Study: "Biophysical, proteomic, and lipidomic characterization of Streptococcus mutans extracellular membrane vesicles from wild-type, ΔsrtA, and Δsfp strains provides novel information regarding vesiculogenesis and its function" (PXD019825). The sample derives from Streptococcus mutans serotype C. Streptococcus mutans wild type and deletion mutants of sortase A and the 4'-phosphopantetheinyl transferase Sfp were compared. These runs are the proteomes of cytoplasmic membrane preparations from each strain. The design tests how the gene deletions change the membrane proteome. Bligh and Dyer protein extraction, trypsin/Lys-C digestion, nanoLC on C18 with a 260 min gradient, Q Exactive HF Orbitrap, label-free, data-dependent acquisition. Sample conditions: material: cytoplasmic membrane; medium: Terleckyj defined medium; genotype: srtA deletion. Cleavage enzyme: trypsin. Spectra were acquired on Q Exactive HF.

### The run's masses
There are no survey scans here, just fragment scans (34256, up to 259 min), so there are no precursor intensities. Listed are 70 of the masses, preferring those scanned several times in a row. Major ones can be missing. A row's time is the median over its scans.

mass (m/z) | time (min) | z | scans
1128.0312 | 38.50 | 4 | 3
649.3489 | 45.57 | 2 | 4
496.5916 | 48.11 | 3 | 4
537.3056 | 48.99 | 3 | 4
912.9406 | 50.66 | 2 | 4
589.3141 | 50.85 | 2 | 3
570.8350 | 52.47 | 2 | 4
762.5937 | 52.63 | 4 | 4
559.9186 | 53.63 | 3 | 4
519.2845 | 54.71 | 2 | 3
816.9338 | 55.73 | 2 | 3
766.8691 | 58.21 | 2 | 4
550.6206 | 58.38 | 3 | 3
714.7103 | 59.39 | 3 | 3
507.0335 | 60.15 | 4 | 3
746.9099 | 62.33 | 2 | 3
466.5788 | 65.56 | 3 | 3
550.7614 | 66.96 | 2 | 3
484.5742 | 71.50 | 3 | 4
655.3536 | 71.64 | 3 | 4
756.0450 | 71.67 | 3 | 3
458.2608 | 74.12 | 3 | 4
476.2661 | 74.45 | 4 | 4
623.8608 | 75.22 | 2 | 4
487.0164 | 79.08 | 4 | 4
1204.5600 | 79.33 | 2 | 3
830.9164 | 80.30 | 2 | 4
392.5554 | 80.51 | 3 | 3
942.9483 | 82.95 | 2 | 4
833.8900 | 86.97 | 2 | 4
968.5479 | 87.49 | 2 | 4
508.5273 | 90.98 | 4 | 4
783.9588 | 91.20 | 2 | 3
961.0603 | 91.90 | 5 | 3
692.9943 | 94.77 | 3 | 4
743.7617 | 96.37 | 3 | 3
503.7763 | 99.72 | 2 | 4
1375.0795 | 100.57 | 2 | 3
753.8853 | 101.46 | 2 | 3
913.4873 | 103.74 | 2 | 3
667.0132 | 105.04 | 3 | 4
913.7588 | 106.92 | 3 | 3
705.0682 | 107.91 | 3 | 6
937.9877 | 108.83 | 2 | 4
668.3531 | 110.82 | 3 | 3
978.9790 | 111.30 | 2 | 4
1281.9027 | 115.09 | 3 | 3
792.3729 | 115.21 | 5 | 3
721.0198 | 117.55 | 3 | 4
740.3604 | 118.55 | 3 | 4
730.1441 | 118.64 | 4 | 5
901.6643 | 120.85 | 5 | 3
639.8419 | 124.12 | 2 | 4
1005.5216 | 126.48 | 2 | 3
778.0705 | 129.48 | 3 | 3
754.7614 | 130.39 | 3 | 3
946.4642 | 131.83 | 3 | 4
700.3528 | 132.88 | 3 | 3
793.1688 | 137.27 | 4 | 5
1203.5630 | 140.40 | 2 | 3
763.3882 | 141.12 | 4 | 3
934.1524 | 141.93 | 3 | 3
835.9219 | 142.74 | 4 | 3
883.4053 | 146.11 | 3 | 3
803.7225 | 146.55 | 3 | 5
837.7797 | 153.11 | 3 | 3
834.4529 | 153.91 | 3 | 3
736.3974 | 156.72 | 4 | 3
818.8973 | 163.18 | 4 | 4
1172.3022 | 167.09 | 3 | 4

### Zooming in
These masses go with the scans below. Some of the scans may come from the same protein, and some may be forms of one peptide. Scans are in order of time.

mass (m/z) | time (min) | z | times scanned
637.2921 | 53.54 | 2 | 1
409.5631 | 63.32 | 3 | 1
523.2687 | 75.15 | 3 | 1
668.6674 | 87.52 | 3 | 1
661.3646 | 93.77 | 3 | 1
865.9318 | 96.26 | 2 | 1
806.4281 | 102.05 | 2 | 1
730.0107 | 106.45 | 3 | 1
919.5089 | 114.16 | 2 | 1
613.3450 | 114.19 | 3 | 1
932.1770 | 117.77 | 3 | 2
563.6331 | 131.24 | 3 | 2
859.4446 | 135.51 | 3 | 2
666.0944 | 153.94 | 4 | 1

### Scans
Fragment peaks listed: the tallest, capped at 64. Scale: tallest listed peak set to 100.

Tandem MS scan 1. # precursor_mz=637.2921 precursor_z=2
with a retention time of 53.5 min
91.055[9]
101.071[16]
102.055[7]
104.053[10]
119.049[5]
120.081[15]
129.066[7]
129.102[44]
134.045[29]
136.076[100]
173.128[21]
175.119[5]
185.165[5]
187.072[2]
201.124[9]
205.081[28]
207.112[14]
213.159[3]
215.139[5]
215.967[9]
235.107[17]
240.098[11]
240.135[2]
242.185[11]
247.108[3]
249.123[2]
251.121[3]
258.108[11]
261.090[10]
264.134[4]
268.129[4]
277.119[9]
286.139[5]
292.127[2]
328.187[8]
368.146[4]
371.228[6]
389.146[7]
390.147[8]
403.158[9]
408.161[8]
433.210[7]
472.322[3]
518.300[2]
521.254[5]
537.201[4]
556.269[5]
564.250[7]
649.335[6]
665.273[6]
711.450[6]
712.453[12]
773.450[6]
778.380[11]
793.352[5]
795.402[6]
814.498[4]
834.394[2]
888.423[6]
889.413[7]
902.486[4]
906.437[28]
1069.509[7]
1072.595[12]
Peak identities: {"134.045": "y1 +D", "205.081": "y2 +A", "368.146": "y3 +Y", "242.185": "b2 +LK", "371.228": "b3 +E", "518.300": "b4 +F", "649.335": "b5 +M", "778.380": "b6 +E", "906.437": "b7 +Q", "1069.509": "b8 +Y", "187.072": "y2-H2O", "888.423": "b7-H2O", "889.413": "b7-NH3", "207.112": "int(YA-CO)", "235.107": "int(YA)", "240.098": "int(EQ-H2O)", "249.123": "int(EF-CO)", "258.108": "int(EQ)", "261.090": "int(ME)", "264.134": "int(QY-CO)", "277.119": "int(EF)", "292.127": "int(QY)", "389.146": "int(MEQ)", "390.147": "int(EFM-H2O)", "408.161": "int(EFM)", "537.201": "int(EFME)", "101.071": "Q immonium", "102.055": "E immonium", "104.053": "M immonium", "120.081": "F immonium", "136.076": "Y immonium"}
Top candidate: LKEFMEQYAD [99%]

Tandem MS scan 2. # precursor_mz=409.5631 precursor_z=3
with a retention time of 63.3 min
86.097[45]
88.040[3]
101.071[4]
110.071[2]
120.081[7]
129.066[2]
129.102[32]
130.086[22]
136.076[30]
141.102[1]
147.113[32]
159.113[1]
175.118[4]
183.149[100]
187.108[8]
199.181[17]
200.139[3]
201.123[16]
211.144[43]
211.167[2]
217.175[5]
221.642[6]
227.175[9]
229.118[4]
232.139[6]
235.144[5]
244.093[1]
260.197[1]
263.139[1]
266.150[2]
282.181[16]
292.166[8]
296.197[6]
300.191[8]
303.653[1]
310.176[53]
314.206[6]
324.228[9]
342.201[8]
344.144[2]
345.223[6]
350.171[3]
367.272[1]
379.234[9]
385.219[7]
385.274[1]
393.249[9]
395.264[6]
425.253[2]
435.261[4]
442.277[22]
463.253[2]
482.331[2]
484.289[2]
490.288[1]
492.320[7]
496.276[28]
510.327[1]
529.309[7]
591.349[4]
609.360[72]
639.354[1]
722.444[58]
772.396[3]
Peak identities: {"175.118": "y1 +R", "232.139": "y2 +G", "345.223": "y3 +I", "442.277": "y4 +P", "221.642": "y4^2", "529.309": "y5 +S", "772.396": "y7 +DQ", "227.175": "b2 +LI", "342.201": "b3 +D", "425.253": "y4-NH3", "639.354": "y6-H2O", "199.181": "a2", "314.206": "a3", "86.097": "L/I immonium", "88.040": "D immonium", "101.071": "Q immonium"}
Top candidate: LIDIDQSPIGR [99%]

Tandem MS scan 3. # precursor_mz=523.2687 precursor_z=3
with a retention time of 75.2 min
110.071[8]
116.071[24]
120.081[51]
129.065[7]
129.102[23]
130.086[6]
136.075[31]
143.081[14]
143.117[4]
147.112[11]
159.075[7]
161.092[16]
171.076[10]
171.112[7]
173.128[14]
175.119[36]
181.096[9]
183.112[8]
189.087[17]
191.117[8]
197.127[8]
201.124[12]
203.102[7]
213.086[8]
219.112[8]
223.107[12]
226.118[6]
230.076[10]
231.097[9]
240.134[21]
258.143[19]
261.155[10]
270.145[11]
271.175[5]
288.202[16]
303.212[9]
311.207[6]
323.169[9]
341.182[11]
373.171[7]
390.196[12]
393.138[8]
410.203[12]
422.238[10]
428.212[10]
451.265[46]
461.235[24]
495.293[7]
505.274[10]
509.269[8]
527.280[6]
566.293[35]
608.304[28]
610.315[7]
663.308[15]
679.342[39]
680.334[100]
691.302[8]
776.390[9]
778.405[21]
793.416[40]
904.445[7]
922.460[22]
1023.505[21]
Peak identities: {"175.119": "y1 +R", "288.202": "y2 +L", "451.265": "y3 +Y", "566.293": "y4 +D", "680.334": "y5 +N", "793.416": "y6 +I", "922.460": "y7 +E", "1023.505": "y8 +T", "189.087": "b2 +ST", "271.175": "y2-NH3", "663.308": "y5-NH3", "776.390": "y6-NH3", "904.445": "y7-H2O", "171.076": "b2-H2O", "270.145": "b3-H2O", "428.212": "b5-H2O", "527.280": "b6-H2O", "161.092": "a2", "159.075": "int(GT)", "173.128": "int(TV-CO)", "183.112": "int(TV-H2O)", "201.124": "int(TV)", "203.102": "int(TE-CO)", "213.086": "int(TE-H2O)", "230.076": "int(ND)", "231.097": "int(TE)", "240.134": "int(TVG-H2O)", "258.143": "int(TVG)", "393.138": "int(NDY)", "136.075": "Y immonium"}
Top candidate: STVGTVTEINDYLR [99%]
Likely co-fragmented peptide: GASYNDALVAFANEK (3+, m/z 523.92): b2 129.065, y1 147.112, y3 390.196, y4 461.235, y5 608.304, y6 679.342, y7 778.405

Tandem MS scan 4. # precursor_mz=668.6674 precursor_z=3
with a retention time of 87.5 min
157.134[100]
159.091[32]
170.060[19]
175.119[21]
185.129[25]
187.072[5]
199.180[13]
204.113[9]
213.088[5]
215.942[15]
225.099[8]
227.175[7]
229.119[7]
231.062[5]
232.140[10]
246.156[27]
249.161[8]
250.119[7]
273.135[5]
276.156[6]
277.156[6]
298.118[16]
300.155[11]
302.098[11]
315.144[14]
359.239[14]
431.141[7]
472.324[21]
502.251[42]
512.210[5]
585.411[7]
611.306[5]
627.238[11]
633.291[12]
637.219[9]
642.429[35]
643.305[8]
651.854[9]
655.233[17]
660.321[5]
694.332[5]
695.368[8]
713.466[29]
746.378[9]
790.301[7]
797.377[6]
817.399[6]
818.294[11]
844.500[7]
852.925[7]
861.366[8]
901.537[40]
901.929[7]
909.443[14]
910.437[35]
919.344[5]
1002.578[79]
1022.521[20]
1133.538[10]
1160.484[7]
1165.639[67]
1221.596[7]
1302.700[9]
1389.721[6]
Peak identities: {"175.119": "y1 +R", "359.239": "y3 +AL", "472.324": "y4 +L", "585.411": "y5 +L", "642.429": "y6 +G", "713.466": "y7 +A", "844.500": "y8 +M", "901.537": "y9 +G", "1002.578": "y10 +T", "1165.639": "y11 +Y", "1302.700": "y12 +H", "651.854": "y12^2", "1389.721": "y13 +S", "695.368": "y13^2", "817.399": "y15^2 +DE", "852.925": "y16^2 +A", "910.437": "y17^2 +D", "185.129": "b2 +AI", "300.155": "b3 +D", "1160.484": "b11", "901.929": "y17-NH3^2", "157.134": "a2", "187.072": "int(DA)", "199.180": "int(LL-CO)", "225.099": "int(SH)", "227.175": "int(LL)", "229.119": "int(ID)", "302.098": "int(DAD)", "431.141": "int(DADE)"}
Top candidate: AIDADESHYTGMAGLLALR [99%]
Likely co-fragmented peptide: WQLYLMPEEK (2+, m/z 668.84): y2 276.156, b2 315.144, y4 502.251, y5 633.291, y6 746.378, y7 909.443, y8 1022.521

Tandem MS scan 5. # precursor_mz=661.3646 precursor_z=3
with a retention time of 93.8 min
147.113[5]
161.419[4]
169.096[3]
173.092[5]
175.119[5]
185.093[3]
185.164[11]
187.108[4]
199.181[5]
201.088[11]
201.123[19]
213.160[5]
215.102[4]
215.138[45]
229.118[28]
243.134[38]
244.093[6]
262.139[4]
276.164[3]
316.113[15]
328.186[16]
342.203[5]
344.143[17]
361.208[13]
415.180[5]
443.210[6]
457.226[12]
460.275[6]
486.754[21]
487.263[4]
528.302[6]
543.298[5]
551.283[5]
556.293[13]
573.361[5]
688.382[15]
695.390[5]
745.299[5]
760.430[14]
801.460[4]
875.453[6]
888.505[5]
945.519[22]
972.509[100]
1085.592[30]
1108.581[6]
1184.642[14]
Peak identities: {"175.119": "y1 +R", "760.430": "y6", "875.453": "y7 +D", "972.509": "y8 +P", "486.754": "y8^2", "1085.592": "y9 +I", "543.298": "y9^2", "1184.642": "y10 +V", "243.134": "b2 +LE", "342.203": "b3 +V", "457.226": "b4 +D", "215.138": "a2", "185.164": "int(LV-CO)", "187.108": "int(VD-CO)", "201.123": "int(EV-CO)", "213.160": "int(LV)", "215.102": "int(VD)", "229.118": "int(EV)", "244.093": "int(EN)", "328.186": "int(VDL)", "344.143": "int(EVD)", "443.210": "int(VDLD)"}
Top candidate: LEVDLDLVIPDENKTLR [99%]

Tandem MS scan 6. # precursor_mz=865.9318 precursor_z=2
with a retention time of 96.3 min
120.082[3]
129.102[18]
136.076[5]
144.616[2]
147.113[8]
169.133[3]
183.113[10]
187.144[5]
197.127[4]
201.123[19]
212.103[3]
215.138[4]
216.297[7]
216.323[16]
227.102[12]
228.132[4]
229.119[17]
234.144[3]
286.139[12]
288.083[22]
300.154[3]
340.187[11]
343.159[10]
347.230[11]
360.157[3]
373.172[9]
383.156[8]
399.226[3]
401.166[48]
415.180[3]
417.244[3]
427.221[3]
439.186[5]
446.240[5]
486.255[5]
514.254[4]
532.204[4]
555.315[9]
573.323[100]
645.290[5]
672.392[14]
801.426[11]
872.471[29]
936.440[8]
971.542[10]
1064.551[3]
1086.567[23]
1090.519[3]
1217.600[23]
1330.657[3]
Peak identities: {"147.113": "y1 +K", "234.144": "y2 +S", "347.230": "y3 +L", "573.323": "y5 +PE", "672.392": "y6 +V", "801.426": "y7 +E", "872.471": "y8 +A", "971.542": "y9 +V", "1086.567": "y10 +D", "1217.600": "y11 +M", "229.119": "b2 +ID", "286.139": "b3 +G", "401.166": "b4 +D", "514.254": "b5 +I", "645.290": "b6 +M", "129.102": "y1-H2O", "555.315": "y5-H2O", "383.156": "b4-H2O", "201.123": "a2", "373.172": "a4", "486.255": "a5", "169.133": "int(VP-CO)", "197.127": "int(VP)", "227.102": "int(PE)", "288.083": "int(DGD)", "300.154": "int(VAE)", "340.187": "int(PEL)", "360.157": "int(DIM)", "399.226": "int(VAEV)", "415.180": "int(DVAE)", "427.221": "int(PELS)"}
Top candidate: IDGDIMDVAEVPELSK [99%]

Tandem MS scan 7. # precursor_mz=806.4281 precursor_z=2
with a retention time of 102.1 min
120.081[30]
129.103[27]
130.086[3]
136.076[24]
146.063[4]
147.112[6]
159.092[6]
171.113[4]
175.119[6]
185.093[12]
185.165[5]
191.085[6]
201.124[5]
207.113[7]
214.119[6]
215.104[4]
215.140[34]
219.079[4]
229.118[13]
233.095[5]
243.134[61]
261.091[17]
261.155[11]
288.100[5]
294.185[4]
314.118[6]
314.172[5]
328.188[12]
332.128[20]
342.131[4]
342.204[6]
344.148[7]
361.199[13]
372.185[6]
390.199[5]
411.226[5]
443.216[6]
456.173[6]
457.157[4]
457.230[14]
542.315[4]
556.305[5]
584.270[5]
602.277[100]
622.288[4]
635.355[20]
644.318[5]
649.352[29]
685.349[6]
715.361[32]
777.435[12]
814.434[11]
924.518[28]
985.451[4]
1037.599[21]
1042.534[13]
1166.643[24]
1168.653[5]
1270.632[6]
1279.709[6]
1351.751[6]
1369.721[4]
Against scan 5, the neutral mass is about 370.23 Da lighter. Recurring here: scan 5's b2, b3 and b4. Moved by the same mass: scan 5's y6 to 390.199 (y3 here), y8 to 602.277 (y5 here), y9 to 715.361 (y6 here).
Peak identities: {"147.112": "y1 +K", "261.155": "y2 +N", "390.199": "y3 +E", "602.277": "y5 +PD", "715.361": "y6 +I", "814.434": "y7 +V", "1042.534": "y9 +DL", "1369.721": "y12 +VDL", "243.134": "b2 +LE", "342.204": "b3 +V", "457.230": "b4 +D", "685.349": "b6 +LD", "129.103": "y1-H2O", "130.086": "y1-NH3", "372.185": "y3-H2O", "584.270": "y5-H2O", "215.140": "a2", "201.124": "int(EV-CO)", "215.104": "int(VD)", "229.118": "int(EV)", "328.188": "int(VDL)", "342.131": "int(PDE)", "344.148": "int(EVD)", "443.216": "int(VDLD)", "456.173": "int(PDEN)"}
Top candidate: LEVDLDLVIPDENK [99%]
Likely co-fragmented peptide: EMAIELFKPFVMR (2+, m/z 805.92): y1 175.119, b2 261.091, b3 332.128, y5 649.352, y7 924.518, y8 1037.599, y9 1166.643

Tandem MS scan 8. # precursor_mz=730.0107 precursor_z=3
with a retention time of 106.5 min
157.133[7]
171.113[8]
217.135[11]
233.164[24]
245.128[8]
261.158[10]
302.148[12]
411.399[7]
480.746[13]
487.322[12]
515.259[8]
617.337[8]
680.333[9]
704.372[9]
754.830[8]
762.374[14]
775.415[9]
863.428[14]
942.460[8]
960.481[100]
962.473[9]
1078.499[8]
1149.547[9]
Peak identities: {"487.322": "y5", "762.374": "y7 +C[Carbamidomethyl]D", "863.428": "y8 +T", "960.481": "y9 +P", "480.746": "y9^2", "261.158": "b2 +LF", "680.333": "b6", "942.460": "y9-H2O", "233.164": "a2", "171.113": "int(GL)", "217.135": "int(PF-CO)", "245.128": "int(PF)", "302.148": "int(PFG)"}
Top candidate: LFSFNAPFGSC[Carbamidomethyl]PTC[Carbamidomethyl]DGLGIK [90%]

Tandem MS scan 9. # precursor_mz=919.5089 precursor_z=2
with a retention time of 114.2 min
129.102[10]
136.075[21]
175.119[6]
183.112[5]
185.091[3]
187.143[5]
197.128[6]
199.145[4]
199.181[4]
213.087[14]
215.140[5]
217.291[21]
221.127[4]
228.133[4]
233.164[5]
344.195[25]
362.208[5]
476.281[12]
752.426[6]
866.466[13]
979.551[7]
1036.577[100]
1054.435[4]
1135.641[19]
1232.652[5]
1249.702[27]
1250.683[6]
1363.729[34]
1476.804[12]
Peak identities: {"175.119": "y1 +R", "476.281": "y4 +TLS", "752.426": "y6 +YL", "866.466": "y7 +N", "979.551": "y8 +L", "1036.577": "y9 +G", "1135.641": "y10 +V", "1249.702": "y11 +N", "1363.729": "y12 +N", "1476.804": "y13 +L", "215.140": "b2 +LT", "362.208": "b3 +F", "197.128": "b2-H2O", "344.195": "b3-H2O", "187.143": "a2", "228.133": "int(LN)", "136.075": "Y immonium"}
Top candidate: LTFLNNVGLNYLTLSR [99%]

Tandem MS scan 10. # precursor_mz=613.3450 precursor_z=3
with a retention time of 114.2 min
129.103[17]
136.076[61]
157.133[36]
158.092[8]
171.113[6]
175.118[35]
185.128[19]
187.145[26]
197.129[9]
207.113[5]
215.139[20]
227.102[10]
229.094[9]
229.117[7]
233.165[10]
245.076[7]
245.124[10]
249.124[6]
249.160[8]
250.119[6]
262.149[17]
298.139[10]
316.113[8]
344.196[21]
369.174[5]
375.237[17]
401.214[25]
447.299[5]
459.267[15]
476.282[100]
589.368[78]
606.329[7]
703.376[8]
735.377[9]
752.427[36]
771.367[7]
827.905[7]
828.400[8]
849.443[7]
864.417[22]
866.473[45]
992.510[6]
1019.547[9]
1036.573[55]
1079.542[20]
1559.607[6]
Same neutral mass as scan 9, at another charge and at about the same time. Recurring here: scan 9's b2, y1, y4, y6, y7 and y9.
Peak identities: {"175.118": "y1 +R", "262.149": "y2 +S", "375.237": "y3 +L", "476.282": "y4 +T", "589.368": "y5 +L", "752.427": "y6 +Y", "866.473": "y7 +N", "1036.573": "y9 +GL", "215.139": "b2 +LT", "703.376": "b6", "158.092": "y1-NH3", "245.124": "y2-NH3", "849.443": "y7-NH3", "1019.547": "y9-NH3", "197.129": "b2-H2O", "344.196": "b3-H2O", "187.145": "a2", "171.113": "int(GL)", "229.094": "int(NN)", "249.124": "int(TF)", "136.076": "Y immonium"}
Top candidate: LTFLNNVGLNYLTLSR [99%]
Likely co-fragmented peptide: AIIDEAFSKEEFAAAAR (3+, m/z 613.65): b2 185.128, y5 459.267, y7 735.377, y8 864.417, y9 992.510, y10 1079.542

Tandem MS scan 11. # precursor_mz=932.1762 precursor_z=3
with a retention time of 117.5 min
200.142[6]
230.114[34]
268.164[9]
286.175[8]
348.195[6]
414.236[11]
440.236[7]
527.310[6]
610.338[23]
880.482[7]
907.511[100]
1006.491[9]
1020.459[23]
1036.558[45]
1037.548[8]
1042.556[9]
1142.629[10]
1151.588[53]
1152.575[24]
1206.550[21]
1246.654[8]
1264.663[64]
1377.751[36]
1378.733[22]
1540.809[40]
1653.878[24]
Peak identities: {"440.236": "y3 +HQR", "610.338": "y5 +GL", "907.511": "y8 +PSI", "1036.558": "y9 +E", "1151.588": "y10 +D", "1264.663": "y11 +L", "1377.751": "y12 +I", "1540.809": "y13 +Y", "1653.878": "y14 +L", "286.175": "b3 +LAT", "414.236": "b4 +Q", "527.310": "b5 +I", "1042.556": "b11", "1246.654": "b24^2", "268.164": "b3-H2O", "880.482": "b9-H2O", "230.114": "int(TQ)"}
Top candidate: LATQIGSNLSGVLYILDEPSIGLHQR [99%]

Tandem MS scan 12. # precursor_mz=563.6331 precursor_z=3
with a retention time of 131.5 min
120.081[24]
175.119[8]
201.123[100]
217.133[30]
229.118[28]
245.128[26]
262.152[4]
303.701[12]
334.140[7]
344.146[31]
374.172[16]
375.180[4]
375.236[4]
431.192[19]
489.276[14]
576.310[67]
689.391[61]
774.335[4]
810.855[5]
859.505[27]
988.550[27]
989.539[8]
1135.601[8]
Peak identities: {"175.119": "y1 +R", "262.152": "y2 +S", "375.236": "y3 +I", "489.276": "y4 +N", "576.310": "y5 +S", "689.391": "y6 +I", "859.505": "y8 +GI", "988.550": "y9 +E", "1135.601": "y10 +F", "229.118": "b2 +DI", "344.146": "b3 +D", "245.128": "y2-NH3", "201.123": "a2", "334.140": "int(FEG)", "374.172": "int(PFE)", "431.192": "int(PFEG)", "120.081": "F immonium"}
Top candidate: DIDIPFEGIISNISR [99%]

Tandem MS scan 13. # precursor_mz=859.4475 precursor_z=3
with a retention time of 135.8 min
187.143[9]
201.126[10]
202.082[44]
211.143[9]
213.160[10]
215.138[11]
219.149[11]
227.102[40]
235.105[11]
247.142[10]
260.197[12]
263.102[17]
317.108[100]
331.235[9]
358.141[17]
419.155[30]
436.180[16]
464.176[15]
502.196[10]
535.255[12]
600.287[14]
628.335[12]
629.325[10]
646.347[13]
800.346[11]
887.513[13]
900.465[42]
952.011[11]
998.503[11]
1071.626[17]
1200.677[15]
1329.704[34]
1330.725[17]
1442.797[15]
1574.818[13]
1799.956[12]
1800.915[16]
Peak identities: {"260.197": "y2 +LK", "331.235": "y3 +A", "646.347": "y6 +EGE", "887.513": "y8 +LK", "1071.626": "y10 +AI", "1200.677": "y11 +E", "1329.704": "y12 +E", "1442.797": "y13 +L", "1799.956": "y16 +PEM", "900.465": "y16^2", "202.082": "b2 +SN", "317.108": "b3 +D", "464.176": "b4 +F", "628.335": "y6-H2O", "629.325": "y6-NH3", "436.180": "a4", "187.143": "int(LT-CO)", "213.160": "int(VL)", "215.138": "int(LT)", "219.149": "int(FV-CO)", "227.102": "int(PE)", "235.105": "int(DF-CO)", "247.142": "int(FV)", "263.102": "int(DF)", "358.141": "int(PEM)"}
Top candidate: SNDFVLTPEMLEEAILKEGEALK [99%]

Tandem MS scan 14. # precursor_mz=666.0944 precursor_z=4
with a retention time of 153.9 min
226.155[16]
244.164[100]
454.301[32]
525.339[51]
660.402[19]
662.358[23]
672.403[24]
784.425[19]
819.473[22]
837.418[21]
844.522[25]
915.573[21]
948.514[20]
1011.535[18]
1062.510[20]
Peak identities: {"244.164": "y2 +PK", "454.301": "y4 +PI", "525.339": "y5 +A", "672.403": "y6 +F", "819.473": "y7 +F", "948.514": "y8 +E", "784.425": "b7", "1011.535": "b9 +LN", "226.155": "y2-H2O"}
Top candidate: DKNIAEILNMTVNDAAEFFAPIPK [90%]

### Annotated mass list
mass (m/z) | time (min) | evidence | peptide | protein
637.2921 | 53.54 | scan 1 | LKEFMEQYAD | Aminotransferase (A0AAX1K1Z3)
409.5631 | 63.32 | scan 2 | LIDIDQSPIGR | uvrA
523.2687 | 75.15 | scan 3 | STVGTVTEINDYLR | uvrA
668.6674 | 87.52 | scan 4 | AIDADESHYTGMAGLLALR | Aminotransferase (A0AAX1K1Z3)
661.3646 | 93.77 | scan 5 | LEVDLDLVIPDENKTLR | uvrA
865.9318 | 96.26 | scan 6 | IDGDIMDVAEVPELSK | uvrA
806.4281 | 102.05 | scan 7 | LEVDLDLVIPDENK | uvrA
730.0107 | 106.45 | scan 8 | LFSFNAPFGSC[Carbamidomethyl]PTC[Carbamidomethyl]DGLGIK | uvrA
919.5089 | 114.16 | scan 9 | LTFLNNVGLNYLTLSR | uvrA
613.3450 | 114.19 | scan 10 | LTFLNNVGLNYLTLSR | uvrA
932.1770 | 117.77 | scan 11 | LATQIGSNLSGVLYILDEPSIGLHQR | uvrA
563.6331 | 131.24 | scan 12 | DIDIPFEGIISNISR | uvrA
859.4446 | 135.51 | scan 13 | SNDFVLTPEMLEEAILKEGEALK | Aminotransferase (A0AAX1K1Z3)
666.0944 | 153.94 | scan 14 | DKNIAEILNMTVNDAAEFFAPIPK | uvrA

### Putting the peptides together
- Scans 1, 4 and 13: 3 peptides of Aminotransferase (IGS65_007805, A0AAX1K1Z3). These scans cover residues 55-73, 146-168 and 382-391 of its 391 residues.
- Scans 2, 3, 5, 6, 7, 8, 9, 10, 11, 12 and 14: 10 peptides of UvrABC system protein A (uvrA, P72481). These scans cover residues 97-110, 180-195, 265-301, 368-382, 469-484, 499-524, 685-695 and 782-805 of its 943 residues.